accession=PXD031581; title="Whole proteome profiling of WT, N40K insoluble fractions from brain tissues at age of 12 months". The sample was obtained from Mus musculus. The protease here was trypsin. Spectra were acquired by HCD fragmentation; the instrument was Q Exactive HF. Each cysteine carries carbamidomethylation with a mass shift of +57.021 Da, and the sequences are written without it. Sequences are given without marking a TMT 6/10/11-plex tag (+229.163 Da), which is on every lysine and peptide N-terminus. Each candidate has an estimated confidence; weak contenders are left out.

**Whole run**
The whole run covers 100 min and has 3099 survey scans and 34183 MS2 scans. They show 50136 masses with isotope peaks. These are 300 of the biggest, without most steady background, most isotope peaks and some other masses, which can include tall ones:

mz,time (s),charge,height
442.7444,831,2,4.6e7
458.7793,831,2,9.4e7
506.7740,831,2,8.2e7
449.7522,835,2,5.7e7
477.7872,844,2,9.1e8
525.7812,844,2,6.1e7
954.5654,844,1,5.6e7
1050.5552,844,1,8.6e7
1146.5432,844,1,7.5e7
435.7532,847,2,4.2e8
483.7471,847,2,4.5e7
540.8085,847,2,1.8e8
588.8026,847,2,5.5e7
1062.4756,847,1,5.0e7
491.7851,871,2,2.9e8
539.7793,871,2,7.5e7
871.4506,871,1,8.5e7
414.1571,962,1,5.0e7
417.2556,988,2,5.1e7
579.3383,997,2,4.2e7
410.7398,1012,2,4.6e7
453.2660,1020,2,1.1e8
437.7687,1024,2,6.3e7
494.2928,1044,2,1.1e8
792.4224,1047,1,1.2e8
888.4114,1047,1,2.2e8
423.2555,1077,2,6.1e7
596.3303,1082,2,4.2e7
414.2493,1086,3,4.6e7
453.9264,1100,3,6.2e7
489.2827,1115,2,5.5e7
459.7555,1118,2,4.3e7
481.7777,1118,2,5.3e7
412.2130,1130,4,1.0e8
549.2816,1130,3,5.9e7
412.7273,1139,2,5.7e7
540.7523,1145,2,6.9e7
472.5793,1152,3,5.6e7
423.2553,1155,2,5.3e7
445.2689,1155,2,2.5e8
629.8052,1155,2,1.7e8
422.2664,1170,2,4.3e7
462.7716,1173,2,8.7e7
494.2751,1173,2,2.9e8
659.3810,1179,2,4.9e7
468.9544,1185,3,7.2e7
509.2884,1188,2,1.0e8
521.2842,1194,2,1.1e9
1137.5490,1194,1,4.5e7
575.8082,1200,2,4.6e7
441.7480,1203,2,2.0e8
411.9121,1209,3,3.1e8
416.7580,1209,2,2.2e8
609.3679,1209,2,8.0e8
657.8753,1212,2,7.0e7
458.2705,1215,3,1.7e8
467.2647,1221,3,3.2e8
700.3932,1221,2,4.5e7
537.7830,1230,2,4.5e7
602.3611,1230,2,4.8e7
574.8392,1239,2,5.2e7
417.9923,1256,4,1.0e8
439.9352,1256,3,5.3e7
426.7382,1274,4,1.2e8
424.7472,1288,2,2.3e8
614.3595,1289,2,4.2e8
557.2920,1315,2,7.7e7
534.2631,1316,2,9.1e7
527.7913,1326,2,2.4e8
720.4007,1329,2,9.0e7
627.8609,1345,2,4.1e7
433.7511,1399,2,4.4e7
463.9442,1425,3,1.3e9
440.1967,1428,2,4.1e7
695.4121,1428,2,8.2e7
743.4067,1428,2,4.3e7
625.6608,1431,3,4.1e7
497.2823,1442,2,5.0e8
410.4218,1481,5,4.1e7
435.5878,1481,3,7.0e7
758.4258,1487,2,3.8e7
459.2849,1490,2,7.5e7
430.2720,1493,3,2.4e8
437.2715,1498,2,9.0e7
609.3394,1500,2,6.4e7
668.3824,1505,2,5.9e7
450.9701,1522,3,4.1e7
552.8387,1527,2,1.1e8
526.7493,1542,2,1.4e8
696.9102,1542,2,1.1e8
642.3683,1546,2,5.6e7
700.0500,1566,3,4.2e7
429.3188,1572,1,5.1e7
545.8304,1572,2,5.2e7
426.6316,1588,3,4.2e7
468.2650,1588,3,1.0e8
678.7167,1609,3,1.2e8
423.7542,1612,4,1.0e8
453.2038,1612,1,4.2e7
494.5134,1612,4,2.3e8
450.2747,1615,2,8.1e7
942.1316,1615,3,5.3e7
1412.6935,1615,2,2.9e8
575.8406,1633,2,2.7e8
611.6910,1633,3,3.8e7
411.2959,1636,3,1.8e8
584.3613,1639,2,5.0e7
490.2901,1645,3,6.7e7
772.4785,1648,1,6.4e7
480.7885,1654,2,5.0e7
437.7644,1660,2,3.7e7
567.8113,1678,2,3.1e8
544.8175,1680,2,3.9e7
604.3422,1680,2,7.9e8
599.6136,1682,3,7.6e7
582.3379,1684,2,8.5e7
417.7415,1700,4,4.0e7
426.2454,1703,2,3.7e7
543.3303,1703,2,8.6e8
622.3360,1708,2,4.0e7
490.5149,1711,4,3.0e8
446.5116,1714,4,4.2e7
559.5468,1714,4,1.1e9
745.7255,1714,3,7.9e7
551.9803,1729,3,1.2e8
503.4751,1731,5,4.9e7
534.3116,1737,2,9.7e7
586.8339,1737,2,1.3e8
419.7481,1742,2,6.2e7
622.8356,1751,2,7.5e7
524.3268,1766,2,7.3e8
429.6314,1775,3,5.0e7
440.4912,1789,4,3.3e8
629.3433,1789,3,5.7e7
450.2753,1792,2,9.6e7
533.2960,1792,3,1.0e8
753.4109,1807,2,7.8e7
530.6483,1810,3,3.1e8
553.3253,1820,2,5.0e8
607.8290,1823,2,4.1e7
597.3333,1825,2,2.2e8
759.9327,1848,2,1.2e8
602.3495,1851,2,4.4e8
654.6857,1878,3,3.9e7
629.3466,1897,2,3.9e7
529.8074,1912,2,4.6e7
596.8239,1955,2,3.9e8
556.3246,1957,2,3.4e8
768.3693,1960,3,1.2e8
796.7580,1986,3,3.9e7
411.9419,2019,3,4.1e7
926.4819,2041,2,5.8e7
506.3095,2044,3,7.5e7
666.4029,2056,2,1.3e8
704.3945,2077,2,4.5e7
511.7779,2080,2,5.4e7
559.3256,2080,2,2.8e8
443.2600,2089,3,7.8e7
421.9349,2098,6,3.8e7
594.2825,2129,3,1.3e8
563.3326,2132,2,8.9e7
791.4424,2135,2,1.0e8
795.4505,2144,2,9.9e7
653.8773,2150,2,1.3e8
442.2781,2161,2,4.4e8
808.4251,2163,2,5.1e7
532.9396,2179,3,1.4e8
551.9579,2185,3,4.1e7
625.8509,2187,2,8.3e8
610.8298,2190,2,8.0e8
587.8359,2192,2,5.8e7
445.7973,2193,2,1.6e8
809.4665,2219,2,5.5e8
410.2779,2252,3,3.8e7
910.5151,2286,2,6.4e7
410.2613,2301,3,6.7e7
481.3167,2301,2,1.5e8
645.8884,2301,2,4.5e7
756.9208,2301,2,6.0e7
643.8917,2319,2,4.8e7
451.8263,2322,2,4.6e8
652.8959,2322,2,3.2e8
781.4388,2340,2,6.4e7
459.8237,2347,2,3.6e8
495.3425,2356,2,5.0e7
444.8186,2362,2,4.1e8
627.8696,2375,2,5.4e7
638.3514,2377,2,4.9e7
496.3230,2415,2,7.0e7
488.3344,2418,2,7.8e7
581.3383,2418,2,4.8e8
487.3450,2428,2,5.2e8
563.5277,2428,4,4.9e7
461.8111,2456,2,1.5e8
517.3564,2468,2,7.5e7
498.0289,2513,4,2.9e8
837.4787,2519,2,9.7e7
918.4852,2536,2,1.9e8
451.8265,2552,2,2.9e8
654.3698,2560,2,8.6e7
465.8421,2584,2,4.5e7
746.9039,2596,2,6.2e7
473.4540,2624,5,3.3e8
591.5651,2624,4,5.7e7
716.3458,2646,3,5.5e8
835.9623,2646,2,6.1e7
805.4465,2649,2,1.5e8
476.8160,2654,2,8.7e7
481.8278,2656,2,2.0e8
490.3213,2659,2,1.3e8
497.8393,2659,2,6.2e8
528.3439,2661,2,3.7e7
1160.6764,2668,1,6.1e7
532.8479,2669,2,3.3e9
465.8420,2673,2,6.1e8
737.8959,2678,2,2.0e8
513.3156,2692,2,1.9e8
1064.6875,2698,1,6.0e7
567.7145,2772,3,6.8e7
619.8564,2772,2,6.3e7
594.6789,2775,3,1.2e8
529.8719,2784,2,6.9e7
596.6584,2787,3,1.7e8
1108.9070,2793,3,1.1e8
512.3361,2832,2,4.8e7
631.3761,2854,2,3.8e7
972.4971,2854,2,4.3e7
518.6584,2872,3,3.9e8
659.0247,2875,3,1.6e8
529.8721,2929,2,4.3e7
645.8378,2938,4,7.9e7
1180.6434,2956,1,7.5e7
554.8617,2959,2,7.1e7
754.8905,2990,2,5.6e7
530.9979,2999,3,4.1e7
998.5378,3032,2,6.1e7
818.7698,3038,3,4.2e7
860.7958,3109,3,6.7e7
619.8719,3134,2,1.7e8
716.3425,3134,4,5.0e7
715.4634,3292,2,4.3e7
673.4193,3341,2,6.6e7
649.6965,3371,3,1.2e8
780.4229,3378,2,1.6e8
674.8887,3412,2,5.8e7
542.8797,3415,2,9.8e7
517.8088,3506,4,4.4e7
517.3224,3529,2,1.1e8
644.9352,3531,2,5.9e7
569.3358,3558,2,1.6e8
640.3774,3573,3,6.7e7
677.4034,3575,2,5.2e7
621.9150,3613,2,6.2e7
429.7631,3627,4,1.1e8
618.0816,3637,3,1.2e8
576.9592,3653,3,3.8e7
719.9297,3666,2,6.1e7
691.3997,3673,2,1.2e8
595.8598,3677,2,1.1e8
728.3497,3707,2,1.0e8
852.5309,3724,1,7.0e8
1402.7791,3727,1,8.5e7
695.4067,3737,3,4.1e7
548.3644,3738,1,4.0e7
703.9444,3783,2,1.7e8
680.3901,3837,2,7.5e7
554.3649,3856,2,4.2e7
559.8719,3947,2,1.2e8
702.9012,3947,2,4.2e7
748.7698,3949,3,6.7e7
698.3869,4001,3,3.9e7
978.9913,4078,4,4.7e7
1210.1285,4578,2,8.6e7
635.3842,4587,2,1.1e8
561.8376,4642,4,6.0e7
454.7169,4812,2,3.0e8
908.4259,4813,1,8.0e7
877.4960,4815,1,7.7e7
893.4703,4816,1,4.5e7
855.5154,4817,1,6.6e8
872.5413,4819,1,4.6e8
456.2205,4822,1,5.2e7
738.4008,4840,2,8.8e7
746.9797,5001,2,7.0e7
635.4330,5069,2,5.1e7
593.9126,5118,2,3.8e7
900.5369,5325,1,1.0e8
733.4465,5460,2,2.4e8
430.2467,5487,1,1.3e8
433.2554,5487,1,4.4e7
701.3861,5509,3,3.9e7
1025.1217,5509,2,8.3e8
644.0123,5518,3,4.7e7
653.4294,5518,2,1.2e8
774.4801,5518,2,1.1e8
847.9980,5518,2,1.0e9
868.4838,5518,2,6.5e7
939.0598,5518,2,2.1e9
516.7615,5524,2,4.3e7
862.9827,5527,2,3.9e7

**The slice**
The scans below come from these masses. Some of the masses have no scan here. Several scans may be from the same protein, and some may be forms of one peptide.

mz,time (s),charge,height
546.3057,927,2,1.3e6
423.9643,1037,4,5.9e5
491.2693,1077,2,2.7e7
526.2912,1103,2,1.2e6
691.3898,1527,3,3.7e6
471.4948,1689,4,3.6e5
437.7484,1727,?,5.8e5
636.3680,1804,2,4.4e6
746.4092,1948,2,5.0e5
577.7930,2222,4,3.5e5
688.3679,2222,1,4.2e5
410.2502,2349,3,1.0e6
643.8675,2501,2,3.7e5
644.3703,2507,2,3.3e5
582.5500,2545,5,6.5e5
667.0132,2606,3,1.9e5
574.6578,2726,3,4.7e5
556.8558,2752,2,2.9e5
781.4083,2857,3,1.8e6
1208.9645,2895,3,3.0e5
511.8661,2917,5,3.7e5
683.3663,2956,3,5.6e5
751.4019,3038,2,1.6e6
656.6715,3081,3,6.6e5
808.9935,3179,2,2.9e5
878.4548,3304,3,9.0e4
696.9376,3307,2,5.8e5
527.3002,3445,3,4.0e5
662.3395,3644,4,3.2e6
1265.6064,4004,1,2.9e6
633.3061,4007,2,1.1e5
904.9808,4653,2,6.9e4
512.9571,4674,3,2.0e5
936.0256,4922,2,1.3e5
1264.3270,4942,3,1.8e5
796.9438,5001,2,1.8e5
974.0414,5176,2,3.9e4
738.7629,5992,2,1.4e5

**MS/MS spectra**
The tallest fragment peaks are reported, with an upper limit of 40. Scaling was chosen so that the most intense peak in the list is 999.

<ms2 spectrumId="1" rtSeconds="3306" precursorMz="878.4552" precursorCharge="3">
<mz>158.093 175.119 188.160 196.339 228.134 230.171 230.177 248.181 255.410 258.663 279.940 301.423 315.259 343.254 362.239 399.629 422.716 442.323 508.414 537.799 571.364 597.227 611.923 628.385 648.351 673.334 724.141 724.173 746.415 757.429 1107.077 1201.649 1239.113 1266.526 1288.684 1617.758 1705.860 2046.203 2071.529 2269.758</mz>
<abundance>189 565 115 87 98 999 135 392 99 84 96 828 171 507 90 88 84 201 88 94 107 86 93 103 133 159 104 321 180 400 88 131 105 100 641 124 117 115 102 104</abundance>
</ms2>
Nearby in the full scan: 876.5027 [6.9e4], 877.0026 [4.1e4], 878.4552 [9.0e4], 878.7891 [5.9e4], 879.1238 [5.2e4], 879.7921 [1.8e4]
Marked peaks: 175.119 -> y1 +R; 746.415 -> y7; 1201.649 -> y12; 1288.684 -> y13 +S; 343.254 -> b1 +L; 442.323 -> b2 +V; 571.364 -> b3 +E; 628.385 -> b4 +G; 757.429 -> b5 +E; 673.334 -> b10++; 158.093 -> y1-NH3; 315.259 -> a1; 228.134 -> int. VQ; 230.171 -> tag ion
Putative peptide: LVEGEEGRMDSPSATVVSAVQSR
Match confidence: 90%

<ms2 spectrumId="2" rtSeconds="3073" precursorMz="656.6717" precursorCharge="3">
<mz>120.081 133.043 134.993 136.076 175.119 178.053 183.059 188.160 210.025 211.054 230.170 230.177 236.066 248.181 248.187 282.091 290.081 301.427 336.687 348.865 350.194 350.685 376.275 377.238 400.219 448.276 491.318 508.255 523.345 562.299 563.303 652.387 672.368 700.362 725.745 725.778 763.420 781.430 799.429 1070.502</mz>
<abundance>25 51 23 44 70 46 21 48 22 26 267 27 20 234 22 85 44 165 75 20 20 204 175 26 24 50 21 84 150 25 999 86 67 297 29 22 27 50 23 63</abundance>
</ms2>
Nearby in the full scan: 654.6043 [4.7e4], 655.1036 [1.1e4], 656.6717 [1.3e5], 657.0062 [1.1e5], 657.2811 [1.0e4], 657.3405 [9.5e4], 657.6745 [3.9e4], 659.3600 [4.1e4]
Marked peaks: 376.275 -> y1 +K; 523.345 -> y2 +F; 652.387 -> y3 +E; 781.430 -> y4 +E; 1070.502 -> y6 +CE; 377.238 -> b1 +F; 448.276 -> b2 +A; 563.303 -> b3 +D; 700.362 -> b4 +H; 350.685 -> b4++; 799.429 -> b5 +V; 400.219 -> b5++; 763.420 -> y4-H2O; 672.368 -> a4; 290.081 -> int. CE; 120.081 -> immonium F; 133.043 -> immonium C(cam); 230.170 -> tag ion
Putative peptide: FADHVVCEEEFK
Match confidence: 99%
From: Potassium channel subfamily T member 2 (Kcnt2, D3Z649)

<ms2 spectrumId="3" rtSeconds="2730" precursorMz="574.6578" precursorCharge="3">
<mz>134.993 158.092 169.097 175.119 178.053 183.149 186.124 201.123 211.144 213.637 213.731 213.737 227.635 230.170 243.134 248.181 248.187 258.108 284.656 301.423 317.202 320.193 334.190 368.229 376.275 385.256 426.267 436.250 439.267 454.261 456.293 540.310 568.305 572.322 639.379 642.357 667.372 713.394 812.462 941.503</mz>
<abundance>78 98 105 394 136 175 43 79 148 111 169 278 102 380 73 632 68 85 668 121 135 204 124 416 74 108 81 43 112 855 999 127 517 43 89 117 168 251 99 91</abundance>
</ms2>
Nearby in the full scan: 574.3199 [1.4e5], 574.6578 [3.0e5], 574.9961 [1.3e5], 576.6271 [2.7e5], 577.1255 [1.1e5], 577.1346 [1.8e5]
Marked peaks: 175.119 -> y1 +R; 385.256 -> y3 +PL; 456.293 -> y4 +A; 642.357 -> y6 +AD; 713.394 -> y7 +A; 812.462 -> y8 +V; 941.503 -> y9 +E; 317.202 -> b1 +S; 454.261 -> b2 +H; 227.635 -> b2++; 568.305 -> b3 +N; 284.656 -> b3++; 667.372 -> b4 +V; 334.190 -> b4++; 540.310 -> b8++; 158.092 -> y1-NH3; 368.229 -> y3-NH3; 439.267 -> y4-NH3; 436.250 -> b2-H2O; 426.267 -> a2; 639.379 -> a4; 169.097 -> int. AP; 183.149 -> int. PL-CO; 211.144 -> int. PL; 243.134 -> int. IE; 258.108 -> int. AAD; 230.170 -> tag ion
Putative peptide: SHNVIEVAADAPLR with an M+1 precursor
Match confidence: 99%
From: PH domain leucine-rich repeat-containing protein phosphatase 1 (Phlpp1, Q8CHE4)

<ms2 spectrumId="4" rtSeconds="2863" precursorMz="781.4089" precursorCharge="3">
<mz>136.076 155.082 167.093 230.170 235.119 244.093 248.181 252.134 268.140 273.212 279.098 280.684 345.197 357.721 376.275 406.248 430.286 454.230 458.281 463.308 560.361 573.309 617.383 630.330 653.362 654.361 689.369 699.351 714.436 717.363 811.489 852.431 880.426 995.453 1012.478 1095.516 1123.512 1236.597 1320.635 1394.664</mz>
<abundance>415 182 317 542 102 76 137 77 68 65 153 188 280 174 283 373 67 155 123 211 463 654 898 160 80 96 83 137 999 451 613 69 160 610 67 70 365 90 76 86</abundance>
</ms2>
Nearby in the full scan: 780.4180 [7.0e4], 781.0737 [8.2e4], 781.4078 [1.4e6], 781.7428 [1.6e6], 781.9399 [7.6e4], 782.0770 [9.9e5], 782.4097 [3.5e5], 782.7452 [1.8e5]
Marked peaks: 376.275 -> y1 +K; 463.308 -> y2 +S; 560.361 -> y3 +P; 280.684 -> y3++; 617.383 -> y4 +G; 714.436 -> y5 +P; 357.721 -> y5++; 811.489 -> y6 +P; 406.248 -> y6++; 345.197 -> b1 +D; 458.281 -> b2 +L; 573.309 -> b3 +D; 630.330 -> b4 +G; 717.363 -> b5 +S; 880.426 -> b6 +Y; 995.453 -> b7 +D; 1123.512 -> b8 +Q; 1236.597 -> b9 +L; 1394.664 -> b11 +TG; 699.351 -> b5-H2O; 430.286 -> a2; 689.369 -> a5; 852.431 -> a6; 1095.516 -> a8; 155.082 -> int. PG; 235.119 -> int. HP; 244.093 -> int. DQ; 252.134 -> int. PPG; 279.098 -> int. YD; 136.076 -> immonium Y; 230.170 -> tag ion
Putative peptide: DLDGSYDQLTGHPPGPSK
Match confidence: 99%
From: A-type potassium channel modulatory protein KCNIP2 (Kcnip2, Q9JJ69)

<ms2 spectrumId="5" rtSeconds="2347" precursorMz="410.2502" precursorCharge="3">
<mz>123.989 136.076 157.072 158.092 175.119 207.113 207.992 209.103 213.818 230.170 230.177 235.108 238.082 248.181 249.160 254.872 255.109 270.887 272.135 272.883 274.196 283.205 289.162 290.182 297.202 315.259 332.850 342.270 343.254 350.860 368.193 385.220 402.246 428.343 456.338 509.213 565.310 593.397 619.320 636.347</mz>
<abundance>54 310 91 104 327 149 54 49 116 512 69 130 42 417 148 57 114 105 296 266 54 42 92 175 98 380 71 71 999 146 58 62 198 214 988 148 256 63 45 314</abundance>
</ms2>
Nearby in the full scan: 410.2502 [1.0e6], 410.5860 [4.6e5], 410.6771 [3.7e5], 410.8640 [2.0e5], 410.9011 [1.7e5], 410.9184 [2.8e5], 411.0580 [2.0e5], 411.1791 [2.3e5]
Marked peaks: 175.119 -> y1 +R; 289.162 -> y2 +N; 402.246 -> y3 +I; 565.310 -> y4 +Y; 636.347 -> y5 +A; 343.254 -> b1 +L; 456.338 -> b2 +L; 593.397 -> b3 +H; 297.202 -> b3++; 158.092 -> y1-NH3; 272.135 -> y2-NH3; 385.220 -> y3-NH3; 619.320 -> y5-NH3; 315.259 -> a1; 428.343 -> a2; 207.113 -> int. AY-CO; 209.103 -> int. HA; 235.108 -> int. AY; 136.076 -> immonium Y; 230.170 -> tag ion
Putative peptide: LLHAYINR
Match confidence: 99%
From: Lysosomal-trafficking regulator (Lyst, P97412)

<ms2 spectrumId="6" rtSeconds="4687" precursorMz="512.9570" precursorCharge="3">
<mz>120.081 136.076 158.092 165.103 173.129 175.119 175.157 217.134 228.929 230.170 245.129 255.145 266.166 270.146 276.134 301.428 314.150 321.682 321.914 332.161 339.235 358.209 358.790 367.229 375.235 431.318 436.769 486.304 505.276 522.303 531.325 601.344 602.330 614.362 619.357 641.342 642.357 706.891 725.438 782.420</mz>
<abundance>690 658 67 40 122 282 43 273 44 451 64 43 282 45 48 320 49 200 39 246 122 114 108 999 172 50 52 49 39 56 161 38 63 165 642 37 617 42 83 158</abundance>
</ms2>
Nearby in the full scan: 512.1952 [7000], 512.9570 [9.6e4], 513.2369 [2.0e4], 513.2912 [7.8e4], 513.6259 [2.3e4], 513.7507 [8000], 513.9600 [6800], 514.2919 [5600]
Marked peaks: 175.119 -> y1 +R; 375.235 -> y3 +SL; 522.303 -> y4 +F; 619.357 -> y5 +P; 782.420 -> y6 +Y; 367.229 -> b1 +H; 642.357 -> b3 +FQ; 321.682 -> b3++; 158.092 -> y1-NH3; 358.209 -> y3-NH3; 505.276 -> y4-NH3; 601.344 -> y5-H2O; 602.330 -> y5-NH3; 339.235 -> a1; 486.304 -> a2; 614.362 -> a3; 217.134 -> int. PF-CO; 245.129 -> int. PF; 276.134 -> int. FQ; 314.150 -> int. PFS-H2O; 332.161 -> int. PFS; 120.081 -> immonium F; 136.076 -> immonium Y; 230.170 -> tag ion
Putative peptide: HFQIYPFSLR
Match confidence: 99%
From: Ethanolaminephosphotransferase 1 (Selenoi, Q80TA1)

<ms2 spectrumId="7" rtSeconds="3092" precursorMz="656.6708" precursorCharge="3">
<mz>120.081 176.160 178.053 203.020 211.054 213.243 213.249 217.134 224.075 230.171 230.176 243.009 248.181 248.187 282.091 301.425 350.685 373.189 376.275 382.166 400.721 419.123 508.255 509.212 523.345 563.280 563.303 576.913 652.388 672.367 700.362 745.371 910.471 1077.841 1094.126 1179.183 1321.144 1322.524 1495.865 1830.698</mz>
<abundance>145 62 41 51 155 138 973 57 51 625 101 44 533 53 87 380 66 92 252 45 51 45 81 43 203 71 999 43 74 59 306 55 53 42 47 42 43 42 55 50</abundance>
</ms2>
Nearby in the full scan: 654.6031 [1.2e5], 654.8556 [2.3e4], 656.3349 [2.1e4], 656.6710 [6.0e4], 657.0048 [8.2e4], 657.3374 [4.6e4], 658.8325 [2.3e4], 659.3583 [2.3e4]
The same precursor as scan 2 and at about the same time. Recurring here: scan 2's b3, b4, b4++, y1, y2 and y3.
Marked peaks: 376.275 -> y1 +K; 523.345 -> y2 +F; 652.388 -> y3 +E; 910.471 -> y5 +EE; 563.303 -> b3 +FAD; 700.362 -> b4 +H; 350.685 -> b4++; 672.367 -> a4; 419.123 -> int. CEE; 120.081 -> immonium F; 230.171 -> tag ion
Putative peptide: FADHVVCEEEFK
Match confidence: 99%
From: Potassium channel subfamily T member 2 (Kcnt2, D3Z649)

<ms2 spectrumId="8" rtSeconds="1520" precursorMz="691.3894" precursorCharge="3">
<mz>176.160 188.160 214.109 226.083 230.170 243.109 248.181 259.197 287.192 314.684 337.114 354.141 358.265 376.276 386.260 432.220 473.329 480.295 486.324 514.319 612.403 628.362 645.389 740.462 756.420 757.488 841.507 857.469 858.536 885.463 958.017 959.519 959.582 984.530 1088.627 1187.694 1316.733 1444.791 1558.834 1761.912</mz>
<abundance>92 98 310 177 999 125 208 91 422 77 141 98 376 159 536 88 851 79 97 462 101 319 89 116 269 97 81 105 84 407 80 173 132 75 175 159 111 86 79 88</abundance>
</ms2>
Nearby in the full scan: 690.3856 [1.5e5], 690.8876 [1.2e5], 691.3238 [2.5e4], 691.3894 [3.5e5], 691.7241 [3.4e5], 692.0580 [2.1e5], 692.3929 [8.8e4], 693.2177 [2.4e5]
Marked peaks: 376.276 -> y1 +K; 473.329 -> y2 +P; 757.488 -> y5 +GAR; 858.536 -> y6 +T; 959.582 -> y7 +T; 480.295 -> y7++; 1088.627 -> y8 +E; 1187.694 -> y9 +V; 1316.733 -> y10 +E; 1444.791 -> y11 +Q; 1558.834 -> y12 +N; 287.192 -> b1 +G; 386.260 -> b2 +V; 514.319 -> b3 +Q; 628.362 -> b4 +N; 756.420 -> b5 +Q; 885.463 -> b6 +E; 984.530 -> b7 +V; 612.403 -> y3-NH3; 740.462 -> y5-NH3; 841.507 -> y6-NH3; 259.197 -> a1; 358.265 -> a2; 486.324 -> a3; 857.469 -> a6; 243.109 -> int. QN; 230.170 -> tag ion
Putative peptide: GVQNQEVETTGARPK
Match confidence: 99%
From: BTB/POZ domain-containing protein 8 (Btbd8, D3YUB6)

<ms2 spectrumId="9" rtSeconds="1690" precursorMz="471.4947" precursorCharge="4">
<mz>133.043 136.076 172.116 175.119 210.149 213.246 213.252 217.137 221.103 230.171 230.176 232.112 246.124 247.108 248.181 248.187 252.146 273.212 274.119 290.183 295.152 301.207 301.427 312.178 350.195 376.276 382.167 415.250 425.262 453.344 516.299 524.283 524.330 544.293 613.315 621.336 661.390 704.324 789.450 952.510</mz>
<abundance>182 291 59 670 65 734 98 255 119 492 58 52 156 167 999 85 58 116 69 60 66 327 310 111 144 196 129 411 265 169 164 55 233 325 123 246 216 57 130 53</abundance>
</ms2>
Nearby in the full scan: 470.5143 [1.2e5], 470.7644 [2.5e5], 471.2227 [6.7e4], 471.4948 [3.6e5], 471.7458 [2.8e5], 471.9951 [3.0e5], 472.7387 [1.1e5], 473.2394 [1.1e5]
Marked peaks: 175.119 -> y1 +R; 312.178 -> y2 +H; 425.262 -> y3 +L; 524.330 -> y4 +V; 661.390 -> y5 +H; 789.450 -> y6 +Q; 952.510 -> y7 +Y; 301.207 -> b1 +A; 415.250 -> b2 +N; 544.293 -> b3 +E; 704.324 -> b4 +C; 295.152 -> y2-NH3; 273.212 -> a1; 516.299 -> a3; 133.043 -> immonium C(cam); 136.076 -> immonium Y; 230.171 -> tag ion
Putative peptide: ANECVQYQHVLHR
Match confidence: 99%
From: SS18-like protein 2 (Ss18l2, Q9D174)

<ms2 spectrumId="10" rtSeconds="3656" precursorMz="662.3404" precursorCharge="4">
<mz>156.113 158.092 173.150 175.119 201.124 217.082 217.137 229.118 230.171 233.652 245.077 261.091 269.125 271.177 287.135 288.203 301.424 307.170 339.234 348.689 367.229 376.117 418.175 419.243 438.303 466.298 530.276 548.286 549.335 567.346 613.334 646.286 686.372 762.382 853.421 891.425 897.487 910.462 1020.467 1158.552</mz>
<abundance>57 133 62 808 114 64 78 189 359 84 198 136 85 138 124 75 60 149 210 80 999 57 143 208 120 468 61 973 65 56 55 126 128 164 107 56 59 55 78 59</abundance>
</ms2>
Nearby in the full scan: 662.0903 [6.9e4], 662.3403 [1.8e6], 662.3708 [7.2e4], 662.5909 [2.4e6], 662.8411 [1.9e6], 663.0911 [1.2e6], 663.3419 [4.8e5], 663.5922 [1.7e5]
Marked peaks: nothing assigned
Putative peptide: no peptide assigned

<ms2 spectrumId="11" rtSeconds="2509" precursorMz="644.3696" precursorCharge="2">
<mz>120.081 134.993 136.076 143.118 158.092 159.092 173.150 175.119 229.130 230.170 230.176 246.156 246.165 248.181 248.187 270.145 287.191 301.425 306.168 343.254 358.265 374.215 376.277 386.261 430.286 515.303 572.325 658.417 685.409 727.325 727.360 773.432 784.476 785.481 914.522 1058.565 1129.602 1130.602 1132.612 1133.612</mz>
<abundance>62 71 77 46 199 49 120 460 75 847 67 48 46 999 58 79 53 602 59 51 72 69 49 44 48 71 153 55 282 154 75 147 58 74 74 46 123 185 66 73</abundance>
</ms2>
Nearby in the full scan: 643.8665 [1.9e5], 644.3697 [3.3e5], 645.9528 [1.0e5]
Marked peaks: 175.119 -> y1 +R; 246.156 -> y2 +A; 374.215 -> y3 +Q; 287.191 -> b1 +G; 386.261 -> b2 +V; 515.303 -> b3 +E; 572.325 -> b4 +G; 685.409 -> b5 +L; 784.476 -> b6 +V; 158.092 -> y1-NH3; 229.130 -> y2-NH3; 358.265 -> a2; 230.170 -> tag ion; 785.481 -> b6 13C
Putative peptide: GVEGLVEQAR with an M+1 precursor
Match confidence: 99%
From: Intraflagellar transport protein 172 homolog (Ift172, Q6VH22)

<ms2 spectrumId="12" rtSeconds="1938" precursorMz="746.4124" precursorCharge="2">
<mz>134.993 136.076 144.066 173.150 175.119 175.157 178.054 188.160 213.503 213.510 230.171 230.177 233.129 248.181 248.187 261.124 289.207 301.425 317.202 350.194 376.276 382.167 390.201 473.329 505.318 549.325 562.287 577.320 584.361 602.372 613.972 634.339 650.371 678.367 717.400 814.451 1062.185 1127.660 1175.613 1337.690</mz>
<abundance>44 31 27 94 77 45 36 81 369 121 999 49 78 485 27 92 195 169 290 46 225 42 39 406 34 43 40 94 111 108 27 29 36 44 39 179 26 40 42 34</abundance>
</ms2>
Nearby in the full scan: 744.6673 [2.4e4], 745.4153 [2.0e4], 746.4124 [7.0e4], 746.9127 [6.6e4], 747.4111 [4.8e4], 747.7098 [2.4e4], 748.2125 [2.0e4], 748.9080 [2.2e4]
Marked peaks: 376.276 -> y1 +K; 473.329 -> y2 +P; 602.372 -> y3 +E; 717.400 -> y4 +D; 814.451 -> y5 +P; 1175.613 -> y8 +PYT; 317.202 -> b1 +S; 577.320 -> b3 +PY; 678.367 -> b4 +T; 584.361 -> y3-H2O; 350.194 -> y4-H2O++; 289.207 -> a1; 549.325 -> a3; 650.371 -> a4; 136.076 -> immonium Y; 230.171 -> tag ion
Putative peptide: SPYTPDEPK
Match confidence: 99%
From: Amyloid-beta A4 precursor protein-binding family A member 1 (Apba1, B2RUJ5)

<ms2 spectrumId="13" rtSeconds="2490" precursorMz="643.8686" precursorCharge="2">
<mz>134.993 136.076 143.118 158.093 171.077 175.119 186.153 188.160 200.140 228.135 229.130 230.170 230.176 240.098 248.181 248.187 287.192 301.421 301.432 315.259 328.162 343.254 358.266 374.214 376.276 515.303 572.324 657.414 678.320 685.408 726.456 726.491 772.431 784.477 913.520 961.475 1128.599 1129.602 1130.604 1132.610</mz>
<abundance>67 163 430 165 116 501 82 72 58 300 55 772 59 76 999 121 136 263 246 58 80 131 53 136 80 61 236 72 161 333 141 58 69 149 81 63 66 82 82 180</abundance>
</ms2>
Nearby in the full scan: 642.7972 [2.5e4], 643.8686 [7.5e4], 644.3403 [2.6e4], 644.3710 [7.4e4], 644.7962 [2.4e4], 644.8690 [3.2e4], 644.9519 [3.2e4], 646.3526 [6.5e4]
Marked peaks: 175.119 -> y1 +R; 374.214 -> y3 +QA; 772.431 -> y7; 287.192 -> b1 +G; 515.303 -> b3 +VE; 572.324 -> b4 +G; 685.408 -> b5 +L; 784.477 -> b6 +V; 913.520 -> b7 +E; 158.093 -> y1-NH3; 229.130 -> y2-NH3; 358.266 -> a2; 657.414 -> a5; 230.170 -> tag ion
Putative peptide: GVEGLVEQAR
Match confidence: 99%
From: Intraflagellar transport protein 172 homolog (Ift172, Q6VH22)

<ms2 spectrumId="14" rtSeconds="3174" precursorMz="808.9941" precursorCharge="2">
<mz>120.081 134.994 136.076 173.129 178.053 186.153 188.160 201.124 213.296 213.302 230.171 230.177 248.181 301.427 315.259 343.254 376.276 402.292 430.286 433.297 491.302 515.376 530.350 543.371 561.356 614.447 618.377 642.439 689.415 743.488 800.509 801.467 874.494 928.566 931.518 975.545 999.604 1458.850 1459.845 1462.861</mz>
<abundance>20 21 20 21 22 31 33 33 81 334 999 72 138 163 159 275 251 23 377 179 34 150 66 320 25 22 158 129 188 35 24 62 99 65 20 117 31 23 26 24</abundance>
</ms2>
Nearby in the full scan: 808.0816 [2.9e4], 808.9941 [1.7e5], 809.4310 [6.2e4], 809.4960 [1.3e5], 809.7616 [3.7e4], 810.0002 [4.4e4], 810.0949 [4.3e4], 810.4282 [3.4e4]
Marked peaks: 376.276 -> y1 +K; 433.297 -> y2 +G; 561.356 -> y3 +Q; 618.377 -> y4 +G; 689.415 -> y5 +A; 874.494 -> y7 +GQ; 975.545 -> y8 +T; 343.254 -> b1 +L; 430.286 -> b2 +S; 543.371 -> b3 +L; 642.439 -> b4 +V; 743.488 -> b5 +T; 800.509 -> b6 +G; 928.566 -> b7 +Q; 999.604 -> b8 +A; 315.259 -> a1; 402.292 -> a2; 515.376 -> a3; 614.447 -> a4; 173.129 -> int. SL-CO; 201.124 -> int. SL; 230.171 -> tag ion
Putative peptide: LSLVTGQAGQGK
Match confidence: 99%
From: Telomerase protein component 1 (Tep1, P97499)

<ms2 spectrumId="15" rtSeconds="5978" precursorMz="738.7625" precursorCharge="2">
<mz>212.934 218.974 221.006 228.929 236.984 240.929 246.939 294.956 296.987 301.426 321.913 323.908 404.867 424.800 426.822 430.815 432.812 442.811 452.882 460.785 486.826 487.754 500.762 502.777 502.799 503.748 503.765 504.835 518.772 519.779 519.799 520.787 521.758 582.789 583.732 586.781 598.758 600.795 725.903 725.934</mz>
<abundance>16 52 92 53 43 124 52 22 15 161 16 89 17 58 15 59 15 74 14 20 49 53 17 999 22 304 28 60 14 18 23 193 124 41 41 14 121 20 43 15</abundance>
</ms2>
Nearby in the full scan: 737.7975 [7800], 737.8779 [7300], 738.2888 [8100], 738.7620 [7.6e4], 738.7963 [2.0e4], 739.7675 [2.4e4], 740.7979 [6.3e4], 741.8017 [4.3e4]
Marked peaks: nothing assigned
Putative peptide: no confident match

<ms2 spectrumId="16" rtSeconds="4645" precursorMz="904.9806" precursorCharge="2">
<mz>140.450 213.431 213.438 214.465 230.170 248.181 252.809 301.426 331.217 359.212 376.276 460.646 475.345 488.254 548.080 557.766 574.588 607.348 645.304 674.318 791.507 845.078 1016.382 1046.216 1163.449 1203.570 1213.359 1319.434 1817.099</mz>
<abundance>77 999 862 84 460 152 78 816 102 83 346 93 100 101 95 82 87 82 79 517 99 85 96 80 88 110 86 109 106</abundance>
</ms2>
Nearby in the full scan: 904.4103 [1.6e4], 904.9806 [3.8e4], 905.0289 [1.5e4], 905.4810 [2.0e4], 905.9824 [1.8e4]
Marked peaks: 376.276 -> y1 +K; 475.345 -> y2 +V; 359.212 -> b1 +E; 488.254 -> b2 +E; 674.318 -> b4 +AD; 1203.570 -> b8; 331.217 -> a1; 230.170 -> tag ion
Putative peptide: EEADLEWTMVK
Match confidence: 90%
From: Interleukin-1 receptor-associated kinase 1 (Irak1, Q62406)

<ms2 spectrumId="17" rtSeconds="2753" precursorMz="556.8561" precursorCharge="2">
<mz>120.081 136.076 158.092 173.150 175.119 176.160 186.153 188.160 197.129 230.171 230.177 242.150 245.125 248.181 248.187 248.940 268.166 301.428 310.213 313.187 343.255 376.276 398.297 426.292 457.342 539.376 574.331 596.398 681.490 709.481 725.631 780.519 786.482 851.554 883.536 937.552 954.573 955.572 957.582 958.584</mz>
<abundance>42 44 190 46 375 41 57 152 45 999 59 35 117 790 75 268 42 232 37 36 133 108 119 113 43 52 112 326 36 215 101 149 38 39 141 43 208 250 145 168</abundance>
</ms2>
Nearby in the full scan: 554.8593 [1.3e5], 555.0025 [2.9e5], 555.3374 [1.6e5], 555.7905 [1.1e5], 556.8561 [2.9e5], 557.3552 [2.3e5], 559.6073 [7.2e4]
Marked peaks: 175.119 -> y1 +R; 574.331 -> y6; 786.482 -> y8 +VL; 426.292 -> b2 +PV; 539.376 -> b3 +L; 596.398 -> b4 +G; 709.481 -> b5 +L; 780.519 -> b6 +A; 851.554 -> b7 +A; 158.092 -> y1-NH3; 245.125 -> y2-NH3; 398.297 -> a2; 681.490 -> a5; 242.150 -> int. GLA; 313.187 -> int. GLAA; 230.171 -> tag ion
Putative peptide: PVLGLAASR
Match confidence: 99%
From: Telomerase protein component 1 (Tep1, P97499)

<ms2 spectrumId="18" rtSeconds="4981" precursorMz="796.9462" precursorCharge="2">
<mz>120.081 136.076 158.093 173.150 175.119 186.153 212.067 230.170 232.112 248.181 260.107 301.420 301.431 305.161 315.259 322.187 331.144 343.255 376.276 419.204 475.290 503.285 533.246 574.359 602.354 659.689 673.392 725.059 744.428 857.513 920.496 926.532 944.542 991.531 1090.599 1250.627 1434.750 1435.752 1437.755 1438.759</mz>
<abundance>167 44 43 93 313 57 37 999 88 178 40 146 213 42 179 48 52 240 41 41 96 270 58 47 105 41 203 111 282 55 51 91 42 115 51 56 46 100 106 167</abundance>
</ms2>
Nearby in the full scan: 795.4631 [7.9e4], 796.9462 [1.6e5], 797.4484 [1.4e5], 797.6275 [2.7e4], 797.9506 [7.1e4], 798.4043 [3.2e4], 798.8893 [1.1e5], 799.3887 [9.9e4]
Marked peaks: 175.119 -> y1 +R; 322.187 -> y2 +F; 920.496 -> y8; 991.531 -> y9 +A; 1090.599 -> y10 +V; 1250.627 -> y11 +C; 343.255 -> b1 +L; 503.285 -> b2 +C; 602.354 -> b3 +V; 673.392 -> b4 +A; 744.428 -> b5 +A; 857.513 -> b6 +L; 944.542 -> b7 +S; 158.093 -> y1-NH3; 305.161 -> y2-NH3; 419.204 -> y3-NH3; 533.246 -> y4-NH3; 926.532 -> b7-H2O; 315.259 -> a1; 475.290 -> a2; 574.359 -> a3; 232.112 -> int. CV-CO; 260.107 -> int. CV; 331.144 -> int. CVA; 120.081 -> immonium F; 230.170 -> tag ion
Putative peptide: LCVAALSVNNFR
Match confidence: 99%
From: PH domain leucine-rich repeat-containing protein phosphatase 1 (Phlpp1, Q8CHE4)

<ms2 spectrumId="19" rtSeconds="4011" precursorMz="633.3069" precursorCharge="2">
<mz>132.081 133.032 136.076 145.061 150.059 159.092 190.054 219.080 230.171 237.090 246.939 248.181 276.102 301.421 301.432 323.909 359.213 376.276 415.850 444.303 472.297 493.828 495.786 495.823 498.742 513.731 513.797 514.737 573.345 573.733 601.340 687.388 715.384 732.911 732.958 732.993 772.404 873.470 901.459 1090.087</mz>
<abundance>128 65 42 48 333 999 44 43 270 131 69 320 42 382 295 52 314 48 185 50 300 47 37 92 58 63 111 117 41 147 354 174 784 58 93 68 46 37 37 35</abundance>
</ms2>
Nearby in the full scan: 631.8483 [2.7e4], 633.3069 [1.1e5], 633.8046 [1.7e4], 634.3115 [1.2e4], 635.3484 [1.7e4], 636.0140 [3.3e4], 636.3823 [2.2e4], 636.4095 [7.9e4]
Marked peaks: 150.059 -> y1 +M; 237.090 -> y2 +S; 359.213 -> b1 +E; 472.297 -> b2 +L; 601.340 -> b3 +E; 715.384 -> b4 +N; 901.459 -> b5 +W; 219.080 -> y2-H2O; 276.102 -> y3-H2O; 444.303 -> a2; 573.345 -> a3; 687.388 -> a4; 873.470 -> a5; 145.061 -> int. GS; 159.092 -> immonium W; 230.171 -> tag ion
Putative peptide: ELENWAGSM
Match confidence: 99%
From: Charged multivesicular body protein 4b (Chmp4b, Q9D8B3)

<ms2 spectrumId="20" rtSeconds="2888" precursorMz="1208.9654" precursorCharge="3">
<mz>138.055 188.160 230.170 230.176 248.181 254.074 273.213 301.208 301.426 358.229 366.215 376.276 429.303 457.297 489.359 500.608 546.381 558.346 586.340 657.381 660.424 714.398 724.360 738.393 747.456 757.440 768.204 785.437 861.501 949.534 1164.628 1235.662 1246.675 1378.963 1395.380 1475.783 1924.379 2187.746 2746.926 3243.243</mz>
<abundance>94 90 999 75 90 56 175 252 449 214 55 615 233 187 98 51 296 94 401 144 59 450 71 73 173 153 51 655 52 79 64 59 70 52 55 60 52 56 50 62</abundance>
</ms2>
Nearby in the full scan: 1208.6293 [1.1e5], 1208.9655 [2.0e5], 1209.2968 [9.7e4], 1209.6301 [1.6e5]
Marked peaks: 376.276 -> y1 +K; 489.359 -> y2 +L; 546.381 -> y3 +G; 660.424 -> y4 +N; 747.456 -> y5 +S; 861.501 -> y6 +N; 301.208 -> b1 +A; 358.229 -> b2 +G; 457.297 -> b3 +V; 586.340 -> b4 +E; 657.381 -> b5 +A; 714.398 -> b6 +G; 785.437 -> b7 +A; 1475.783 -> b14; 738.393 -> b14++; 1246.675 -> b12-NH3; 273.213 -> a1; 429.303 -> a3; 558.346 -> a4; 757.440 -> a7; 230.170 -> tag ion
Putative peptide: AGVEAGAPPGRAPDQEETNTLVANTSNSNGLK with an M+1 precursor
Match confidence: 75%
Not ruled out: AGVEAGAPPGRAPDQEETNTLVAN[+0.9840]TSNSNGLK, probability 10%
From: Proton-coupled zinc antiporter SLC30A1 (Slc30a1, Q60738)

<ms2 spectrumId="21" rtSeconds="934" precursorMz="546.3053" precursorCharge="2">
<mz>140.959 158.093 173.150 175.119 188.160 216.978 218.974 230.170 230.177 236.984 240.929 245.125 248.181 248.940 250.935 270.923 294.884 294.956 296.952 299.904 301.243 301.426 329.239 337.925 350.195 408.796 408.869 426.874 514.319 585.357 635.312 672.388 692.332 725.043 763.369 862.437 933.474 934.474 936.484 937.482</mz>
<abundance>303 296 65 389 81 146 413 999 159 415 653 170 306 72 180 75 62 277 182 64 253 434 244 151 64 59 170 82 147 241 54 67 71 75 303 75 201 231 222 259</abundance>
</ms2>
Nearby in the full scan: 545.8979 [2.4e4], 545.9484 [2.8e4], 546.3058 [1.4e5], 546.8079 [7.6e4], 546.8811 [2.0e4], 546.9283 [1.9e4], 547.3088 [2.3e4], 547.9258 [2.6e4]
Marked peaks: 175.119 -> y1 +R; 635.312 -> y7; 692.332 -> y8 +G; 763.369 -> y9 +A; 329.239 -> b1 +V; 514.319 -> b4 +AGG; 585.357 -> b5 +A; 672.388 -> b6 +S; 158.093 -> y1-NH3; 245.125 -> y2-NH3; 301.243 -> a1; 230.170 -> tag ion
Putative peptide: VAGGASASSR
Match confidence: 99%
From: Phosphatidylinositol-3-phosphate phosphatase MTMR1 (Mtmr1, Q9Z2C4)

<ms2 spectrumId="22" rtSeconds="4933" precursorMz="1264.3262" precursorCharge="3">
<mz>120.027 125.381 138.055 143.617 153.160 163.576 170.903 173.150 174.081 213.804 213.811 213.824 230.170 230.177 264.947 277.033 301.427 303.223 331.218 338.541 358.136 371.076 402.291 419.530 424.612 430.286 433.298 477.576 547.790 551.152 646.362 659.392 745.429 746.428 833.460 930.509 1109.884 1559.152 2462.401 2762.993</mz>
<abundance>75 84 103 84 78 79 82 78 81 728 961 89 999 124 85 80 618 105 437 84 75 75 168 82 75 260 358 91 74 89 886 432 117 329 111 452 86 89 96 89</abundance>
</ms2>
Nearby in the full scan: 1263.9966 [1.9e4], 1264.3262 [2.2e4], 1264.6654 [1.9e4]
Marked peaks: 433.298 -> y2 +GK; 659.392 -> y4 +PE; 746.428 -> y5 +S; 833.460 -> y6 +S; 930.509 -> y7 +P; 331.218 -> b1 +T; 430.286 -> b2 +V; 646.362 -> b4 +TD; 745.429 -> b5 +V; 303.223 -> a1; 402.291 -> a2; 358.136 -> int. DGNA; 230.170 -> tag ion
Putative peptide: TVTDVSTIDGNAAELVSGRPLSDTTEPSSPEGK with an M+2 precursor
Match confidence: 85%
From: Isoform 7 of PALM2-AKAP2 fusion protein (Pakap, O54931-7)

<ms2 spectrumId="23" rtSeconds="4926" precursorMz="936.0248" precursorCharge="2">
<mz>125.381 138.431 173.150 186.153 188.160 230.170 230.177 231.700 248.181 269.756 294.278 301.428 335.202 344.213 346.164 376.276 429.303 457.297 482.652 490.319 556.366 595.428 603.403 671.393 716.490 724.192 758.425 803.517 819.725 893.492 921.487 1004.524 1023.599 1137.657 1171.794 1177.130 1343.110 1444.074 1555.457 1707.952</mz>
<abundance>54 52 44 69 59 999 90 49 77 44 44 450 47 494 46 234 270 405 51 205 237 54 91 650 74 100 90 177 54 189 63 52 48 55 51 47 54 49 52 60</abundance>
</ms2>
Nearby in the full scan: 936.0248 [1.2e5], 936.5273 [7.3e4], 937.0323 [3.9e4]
Marked peaks: 376.276 -> y1 +K; 490.319 -> y2 +N; 603.403 -> y3 +I; 716.490 -> y4 +I; 803.517 -> y5 +S; 344.213 -> b1 +N; 457.297 -> b2 +L; 556.366 -> b3 +V; 671.393 -> b4 +D; 758.425 -> b5 +S; 921.487 -> b6 +Y; 1004.524 -> b7-CH4SO; 429.303 -> a2; 893.492 -> a6; 230.170 -> tag ion
Putative peptide: NLVDSYM[+15.9949]SIINK
Match confidence: 99%
From: Dynamin-3 (Dnm3, Q8BZ98)

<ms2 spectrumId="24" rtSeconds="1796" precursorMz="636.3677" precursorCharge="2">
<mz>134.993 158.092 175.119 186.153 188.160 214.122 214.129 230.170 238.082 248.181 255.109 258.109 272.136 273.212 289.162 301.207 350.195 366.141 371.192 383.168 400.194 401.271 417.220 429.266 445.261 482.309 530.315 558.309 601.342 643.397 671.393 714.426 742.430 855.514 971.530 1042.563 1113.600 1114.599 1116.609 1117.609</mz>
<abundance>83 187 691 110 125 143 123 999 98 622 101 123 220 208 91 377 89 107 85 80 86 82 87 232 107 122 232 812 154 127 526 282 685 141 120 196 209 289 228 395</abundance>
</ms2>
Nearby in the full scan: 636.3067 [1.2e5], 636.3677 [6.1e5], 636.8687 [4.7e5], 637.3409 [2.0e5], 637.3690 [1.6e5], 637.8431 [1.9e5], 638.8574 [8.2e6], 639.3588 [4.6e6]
Marked peaks: 175.119 -> y1 +R; 289.162 -> y2 +N; 417.220 -> y3 +Q; 601.342 -> y5 +AL; 714.426 -> y6 +I; 971.530 -> y8 +QE; 301.207 -> b1 +A; 429.266 -> b2 +Q; 558.309 -> b3 +E; 671.393 -> b4 +I; 742.430 -> b5 +A; 855.514 -> b6 +L; 158.092 -> y1-NH3; 272.136 -> y2-NH3; 400.194 -> y3-NH3; 273.212 -> a1; 401.271 -> a2; 643.397 -> a4; 258.109 -> int. QE; 371.192 -> int. QEI; 230.170 -> tag ion
Putative peptide: AQEIALQNR
Match confidence: 99%
From: Methylcrotonoyl-CoA carboxylase beta chain, mitochondrial (Mccc2, Q3ULD5)

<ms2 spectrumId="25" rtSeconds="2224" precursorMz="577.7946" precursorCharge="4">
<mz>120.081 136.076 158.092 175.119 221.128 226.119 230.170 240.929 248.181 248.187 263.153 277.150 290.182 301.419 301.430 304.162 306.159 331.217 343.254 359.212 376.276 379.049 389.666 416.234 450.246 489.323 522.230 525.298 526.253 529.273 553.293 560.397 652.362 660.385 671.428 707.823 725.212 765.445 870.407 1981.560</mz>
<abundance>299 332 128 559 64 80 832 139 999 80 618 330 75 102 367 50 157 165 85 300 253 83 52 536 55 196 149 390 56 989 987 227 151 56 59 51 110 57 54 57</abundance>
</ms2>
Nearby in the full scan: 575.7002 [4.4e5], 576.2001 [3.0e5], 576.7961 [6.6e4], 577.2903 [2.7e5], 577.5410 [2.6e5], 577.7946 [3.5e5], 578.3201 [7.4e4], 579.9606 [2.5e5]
Marked peaks: 175.119 -> y1 +R; 304.162 -> y2 +E; 529.273 -> y4 +PQ; 359.212 -> b1 +E; 416.234 -> b2 +G; 553.293 -> b3 +H; 277.150 -> b3++; 652.362 -> b4 +V; 765.445 -> b5 +L; 158.092 -> y1-NH3; 870.407 -> y7-NH3; 331.217 -> a1; 525.298 -> a3; 226.119 -> int. PQ; 522.230 -> int. DYSR; 120.081 -> immonium F; 136.076 -> immonium Y; 230.170 -> tag ion
Putative peptide: EGHVLQTFDYSRDPQER with an M+2 precursor
Match confidence: 99%
From: Intraflagellar transport protein 172 homolog (Ift172, Q6VH22)

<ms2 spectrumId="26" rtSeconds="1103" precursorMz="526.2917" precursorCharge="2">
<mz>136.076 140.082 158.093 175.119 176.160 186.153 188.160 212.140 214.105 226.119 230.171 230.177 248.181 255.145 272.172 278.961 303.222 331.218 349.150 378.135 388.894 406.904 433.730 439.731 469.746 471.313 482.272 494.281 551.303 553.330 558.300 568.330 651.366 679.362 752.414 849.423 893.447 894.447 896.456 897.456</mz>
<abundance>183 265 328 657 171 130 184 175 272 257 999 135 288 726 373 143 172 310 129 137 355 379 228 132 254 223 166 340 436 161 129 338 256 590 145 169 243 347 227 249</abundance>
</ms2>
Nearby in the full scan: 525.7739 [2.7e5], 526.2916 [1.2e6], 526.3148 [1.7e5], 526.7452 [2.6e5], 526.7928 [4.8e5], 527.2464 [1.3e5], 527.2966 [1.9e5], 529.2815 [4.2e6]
Marked peaks: 175.119 -> y1 +R; 272.172 -> y2 +P; 558.300 -> y5 +GQT; 331.218 -> b1 +T; 494.281 -> b2 +Y; 551.303 -> b3 +G; 679.362 -> b4 +Q; 158.093 -> y1-NH3; 255.145 -> y2-NH3; 303.222 -> a1; 651.366 -> a4; 349.150 -> int. YGQ; 136.076 -> immonium Y; 230.171 -> tag ion
Putative peptide: TYGQTPR
Match confidence: 99%
From: Lysosomal-trafficking regulator (Lyst, P97412)

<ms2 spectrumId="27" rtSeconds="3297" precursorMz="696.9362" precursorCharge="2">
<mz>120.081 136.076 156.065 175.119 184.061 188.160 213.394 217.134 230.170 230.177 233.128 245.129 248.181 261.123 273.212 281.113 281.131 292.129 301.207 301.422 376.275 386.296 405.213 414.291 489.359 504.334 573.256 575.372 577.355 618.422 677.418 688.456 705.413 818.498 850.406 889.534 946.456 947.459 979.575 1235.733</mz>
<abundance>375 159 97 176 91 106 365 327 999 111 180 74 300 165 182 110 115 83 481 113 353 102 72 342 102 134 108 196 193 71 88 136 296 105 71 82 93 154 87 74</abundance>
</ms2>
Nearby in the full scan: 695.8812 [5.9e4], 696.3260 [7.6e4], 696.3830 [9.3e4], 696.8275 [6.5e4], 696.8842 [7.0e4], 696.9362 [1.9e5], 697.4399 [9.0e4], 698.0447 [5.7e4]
Marked peaks: 376.275 -> y1 +K; 504.334 -> y2 +Q; 575.372 -> y3 +A; 688.456 -> y4 +L; 979.575 -> y6 +YQ; 301.207 -> b1 +A; 414.291 -> b2 +L; 577.355 -> b3 +Y; 705.413 -> b4 +Q; 818.498 -> b5 +L; 889.534 -> b6 +A; 273.212 -> a1; 386.296 -> a2; 677.418 -> a4; 405.213 -> int. LYQ; 136.076 -> immonium Y; 230.170 -> tag ion
Putative peptide: ALYQLAQK
Match confidence: 99%
From: Phenylalanine--tRNA ligase alpha subunit (Farsa, Q8C0C7)

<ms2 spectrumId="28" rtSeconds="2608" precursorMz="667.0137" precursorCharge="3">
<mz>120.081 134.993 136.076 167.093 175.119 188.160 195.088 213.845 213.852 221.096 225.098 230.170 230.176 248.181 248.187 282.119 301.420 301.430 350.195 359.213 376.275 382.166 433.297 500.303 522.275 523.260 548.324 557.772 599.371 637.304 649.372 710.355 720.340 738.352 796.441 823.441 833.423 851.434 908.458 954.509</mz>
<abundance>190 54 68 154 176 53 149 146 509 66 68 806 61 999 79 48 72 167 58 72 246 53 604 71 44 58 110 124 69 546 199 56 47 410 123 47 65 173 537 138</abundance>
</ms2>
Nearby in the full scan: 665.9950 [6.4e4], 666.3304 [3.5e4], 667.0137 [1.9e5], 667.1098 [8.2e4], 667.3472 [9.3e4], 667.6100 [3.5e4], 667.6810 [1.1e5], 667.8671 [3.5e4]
Marked peaks: 376.275 -> y1 +K; 433.297 -> y2 +G; 548.324 -> y3 +N[+0.9840]; 649.372 -> y4 +T; 796.441 -> y5 +F; 954.509 -> y7 +SA; 359.213 -> b1 +E; 522.275 -> b2 +Y; 637.304 -> b3 +D; 738.352 -> b4 +T; 851.434 -> b5 +I; 908.458 -> b6 +G; 523.260 -> b7++ +H; 720.340 -> b4-H2O; 833.423 -> b5-H2O; 557.772 -> b8-H2O++; 710.355 -> a4; 823.441 -> a5; 167.093 -> int. GH-CO; 195.088 -> int. GH; 225.098 -> int. HS; 282.119 -> int. GHS; 120.081 -> immonium F; 136.076 -> immonium Y; 230.170 -> tag ion
Putative peptide: EYDTIGHSAFTN[+0.9840]GK
Match confidence: 99%
From: DnaJ homolog subfamily B member 9 (Dnajb9, Q9QYI6)

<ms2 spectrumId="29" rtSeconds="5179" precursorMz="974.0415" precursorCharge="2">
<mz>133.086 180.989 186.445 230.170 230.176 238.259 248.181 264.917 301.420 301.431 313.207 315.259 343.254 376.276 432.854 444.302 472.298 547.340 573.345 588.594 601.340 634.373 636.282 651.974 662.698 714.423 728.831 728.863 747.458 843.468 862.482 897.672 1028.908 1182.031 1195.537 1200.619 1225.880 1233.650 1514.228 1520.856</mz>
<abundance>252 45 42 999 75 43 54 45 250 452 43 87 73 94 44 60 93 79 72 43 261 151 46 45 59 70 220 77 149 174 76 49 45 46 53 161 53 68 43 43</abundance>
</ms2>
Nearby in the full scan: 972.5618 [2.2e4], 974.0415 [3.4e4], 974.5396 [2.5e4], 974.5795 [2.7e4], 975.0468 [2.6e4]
Marked peaks: 376.276 -> y1 +K; 547.340 -> y3 +GN; 634.373 -> y4 +S; 747.458 -> y5 +I; 862.482 -> y6 +D; 1233.650 -> y9 +EEI; 343.254 -> b1 +L; 472.298 -> b2 +E; 601.340 -> b3 +E; 714.423 -> b4 +L; 843.468 -> b5 +E; 1200.619 -> b8 +EID; 315.259 -> a1; 444.302 -> a2; 573.345 -> a3; 230.170 -> tag ion
Putative peptide: LEELEEIDISGNK
Match confidence: 99%
From: PH domain leucine-rich repeat-containing protein phosphatase 1 (Phlpp1, Q8CHE4)

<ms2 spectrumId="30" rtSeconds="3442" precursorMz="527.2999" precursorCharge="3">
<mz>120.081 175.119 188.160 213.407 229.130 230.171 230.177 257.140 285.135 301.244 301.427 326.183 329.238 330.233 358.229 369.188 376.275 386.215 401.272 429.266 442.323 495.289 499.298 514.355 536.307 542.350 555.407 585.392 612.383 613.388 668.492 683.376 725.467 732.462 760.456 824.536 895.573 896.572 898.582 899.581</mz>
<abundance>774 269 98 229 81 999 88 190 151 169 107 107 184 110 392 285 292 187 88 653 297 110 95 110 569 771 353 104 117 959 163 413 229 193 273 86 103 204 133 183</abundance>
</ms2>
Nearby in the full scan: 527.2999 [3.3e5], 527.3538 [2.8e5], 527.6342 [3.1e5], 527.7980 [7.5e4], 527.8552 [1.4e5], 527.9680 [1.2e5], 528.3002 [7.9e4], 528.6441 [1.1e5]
Marked peaks: 376.275 -> y1 +K; 536.307 -> y2 +C; 683.376 -> y3 +F; 358.229 -> b1 +Q; 429.266 -> b2 +A; 542.350 -> b3 +L; 613.388 -> b4 +A; 760.456 -> b5 +F; 330.233 -> a1; 401.272 -> a2; 514.355 -> a3; 585.392 -> a4; 732.462 -> a5; 257.140 -> int. FH-CO; 285.135 -> int. FH; 120.081 -> immonium F; 230.171 -> tag ion
Putative peptide: QALAFHFCK
Match confidence: 99%
From: Ankyrin repeat domain 50 (Ankrd50, F7BE84)

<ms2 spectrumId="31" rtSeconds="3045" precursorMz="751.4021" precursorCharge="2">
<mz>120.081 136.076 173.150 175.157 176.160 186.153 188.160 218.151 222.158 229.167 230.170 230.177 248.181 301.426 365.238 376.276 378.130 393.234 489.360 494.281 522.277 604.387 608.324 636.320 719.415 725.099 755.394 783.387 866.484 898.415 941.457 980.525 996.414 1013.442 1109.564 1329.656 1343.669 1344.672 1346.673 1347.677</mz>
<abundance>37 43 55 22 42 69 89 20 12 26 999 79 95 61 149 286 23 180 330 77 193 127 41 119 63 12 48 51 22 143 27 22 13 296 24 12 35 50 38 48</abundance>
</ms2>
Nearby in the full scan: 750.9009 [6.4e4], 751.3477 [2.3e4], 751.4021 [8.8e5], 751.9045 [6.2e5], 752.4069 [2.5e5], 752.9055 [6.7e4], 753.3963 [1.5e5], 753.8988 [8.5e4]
Marked peaks: 376.276 -> y1 +K; 489.360 -> y2 +I; 604.387 -> y3 +D; 719.415 -> y4 +D; 866.484 -> y5 +F; 980.525 -> y6 +N; 1109.564 -> y7 +E; 393.234 -> b1 +Y; 522.277 -> b2 +E; 636.320 -> b3 +N; 783.387 -> b4 +F; 898.415 -> b5 +D; 1013.442 -> b6 +D; 996.414 -> b6-NH3; 365.238 -> a1; 494.281 -> a2; 608.324 -> a3; 755.394 -> a4; 378.130 -> int. FDD; 120.081 -> immonium F; 136.076 -> immonium Y; 230.170 -> tag ion
Putative peptide: YENFDDIK
Match confidence: 99%
From: Phosphatidylinositol 3-kinase catalytic subunit type 3 (Pik3c3, Q6PF93)

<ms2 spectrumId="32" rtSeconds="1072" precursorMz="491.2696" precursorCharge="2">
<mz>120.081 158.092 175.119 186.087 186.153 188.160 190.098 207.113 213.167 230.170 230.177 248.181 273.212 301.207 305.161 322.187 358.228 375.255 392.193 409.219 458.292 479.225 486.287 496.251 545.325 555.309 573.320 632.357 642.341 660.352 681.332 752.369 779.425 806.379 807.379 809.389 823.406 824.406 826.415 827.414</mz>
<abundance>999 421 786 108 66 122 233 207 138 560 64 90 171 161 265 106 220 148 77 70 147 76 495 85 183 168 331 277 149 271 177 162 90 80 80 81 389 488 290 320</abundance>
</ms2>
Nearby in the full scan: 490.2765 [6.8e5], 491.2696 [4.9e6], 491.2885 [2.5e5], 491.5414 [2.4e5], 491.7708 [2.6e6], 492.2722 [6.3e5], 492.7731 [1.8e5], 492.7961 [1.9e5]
Marked peaks: 175.119 -> y1 +R; 322.187 -> y2 +F; 409.219 -> y3 +S; 496.251 -> y4 +S; 681.332 -> y6 +GQ; 301.207 -> b1 +A; 358.228 -> b2 +G; 486.287 -> b3 +Q; 573.320 -> b4 +S; 660.352 -> b5 +S; 158.092 -> y1-NH3; 305.161 -> y2-NH3; 392.193 -> y3-NH3; 479.225 -> y4-NH3; 555.309 -> b4-H2O; 642.341 -> b5-H2O; 273.212 -> a1; 458.292 -> a3; 545.325 -> a4; 632.357 -> a5; 186.087 -> int. GQ; 120.081 -> immonium F; 230.170 -> tag ion
Putative peptide: AGQSSFR
Match confidence: 99%
From: Isoform 7 of PALM2-AKAP2 fusion protein (Pakap, O54931-7)

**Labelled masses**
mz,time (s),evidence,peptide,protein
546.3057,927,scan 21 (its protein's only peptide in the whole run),VAGGASASSR,Mtmr1 (rests on one peptide)
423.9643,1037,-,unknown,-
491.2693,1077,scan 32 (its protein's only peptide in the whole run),AGQSSFR,Pakap (rests on one peptide)
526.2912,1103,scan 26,TYGQTPR,Lyst
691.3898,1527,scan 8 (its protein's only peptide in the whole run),GVQNQEVETTGARPK,Btbd8 (rests on one peptide)
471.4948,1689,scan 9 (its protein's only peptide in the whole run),ANECVQYQHVLHR,Ss18l2 (rests on one peptide)
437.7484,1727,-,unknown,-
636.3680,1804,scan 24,AQEIALQNR,Mccc2
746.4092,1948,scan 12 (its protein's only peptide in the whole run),SPYTPDEPK,Apba1 (rests on one peptide)
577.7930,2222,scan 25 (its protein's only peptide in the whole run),EGHVLQTFDYSRDPQER with an M+2 precursor,Ift172 (rests on one peptide)
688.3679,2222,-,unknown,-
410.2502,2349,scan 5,LLHAYINR,Lyst
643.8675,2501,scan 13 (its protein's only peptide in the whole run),GVEGLVEQAR,Ift172 (rests on one peptide)
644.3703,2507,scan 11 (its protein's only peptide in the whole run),GVEGLVEQAR with an M+1 precursor,Ift172 (rests on one peptide)
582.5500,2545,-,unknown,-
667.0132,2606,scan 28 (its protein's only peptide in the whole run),EYDTIGHSAFTN[+0.9840]GK,Dnajb9 (rests on one peptide)
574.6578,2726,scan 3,SHNVIEVAADAPLR with an M+1 precursor,Phlpp1
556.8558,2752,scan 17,PVLGLAASR,Tep1
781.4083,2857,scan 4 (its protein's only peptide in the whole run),DLDGSYDQLTGHPPGPSK,Kcnip2 (rests on one peptide)
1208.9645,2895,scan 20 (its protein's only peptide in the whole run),AGVEAGAPPGRAPDQEETNTLVANTSNSNGLK with an M+1 precursor (uncertain),Slc30a1 (rests on one peptide)
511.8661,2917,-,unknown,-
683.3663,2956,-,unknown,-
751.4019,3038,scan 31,YENFDDIK,Pik3c3
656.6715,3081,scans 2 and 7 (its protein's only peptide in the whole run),FADHVVCEEEFK,Kcnt2 (rests on one peptide)
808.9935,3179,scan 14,LSLVTGQAGQGK,Tep1
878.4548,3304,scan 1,LVEGEEGRMDSPSATVVSAVQSR,-
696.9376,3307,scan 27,ALYQLAQK,Farsa
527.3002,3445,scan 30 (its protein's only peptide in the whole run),QALAFHFCK,Ankrd50 (rests on one peptide)
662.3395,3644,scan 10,unknown,-
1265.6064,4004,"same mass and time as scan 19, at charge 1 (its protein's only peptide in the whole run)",ELENWAGSM,Chmp4b (rests on one peptide)
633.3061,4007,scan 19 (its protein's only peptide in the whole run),ELENWAGSM,Chmp4b (rests on one peptide)
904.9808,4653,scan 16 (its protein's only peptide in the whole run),EEADLEWTMVK,Irak1 (rests on one peptide)
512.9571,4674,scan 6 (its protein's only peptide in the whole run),HFQIYPFSLR,Selenoi (rests on one peptide)
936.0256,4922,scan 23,NLVDSYM[+15.9949]SIINK,Dnm3
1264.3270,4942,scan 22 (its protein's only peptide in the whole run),TVTDVSTIDGNAAELVSGRPLSDTTEPSSPEGK with an M+2 precursor,Pakap (rests on one peptide)
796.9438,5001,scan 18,LCVAALSVNNFR,Phlpp1
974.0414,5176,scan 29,LEELEEIDISGNK,Phlpp1
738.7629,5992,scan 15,unknown,-

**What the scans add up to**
- Scans 3, 18 and 29: 3 peptides of PH domain leucine-rich repeat-containing protein phosphatase 1 (Phlpp1, Q8CHE4). These scans cover residues 1015-1027, 1144-1155 and 1589-1602 of its 1687 residues.
- Scans 5 and 26: 2 peptides of Lysosomal-trafficking regulator (Lyst, P97412). These scans cover residues 2344-2351 and 3393-3399 of its 3788 residues.
- Scans 11, 13 and 25: 2 peptides of Intraflagellar transport protein 172 homolog (Ift172, Q6VH22). These scans cover residues 225-241 and 1275-1284 of its 1749 residues.
- Scans 14 and 17: 2 peptides of Telomerase protein component 1 (Tep1, P97499). These scans cover residues 1172-1183 and 2021-2029 of its 2629 residues.
- Scans 22 and 32: 2 peptides of Isoform 7 of PALM2-AKAP2 fusion protein (Pakap, O54931-7). These scans cover residues 206-212 and 320-352 of its 376 residues.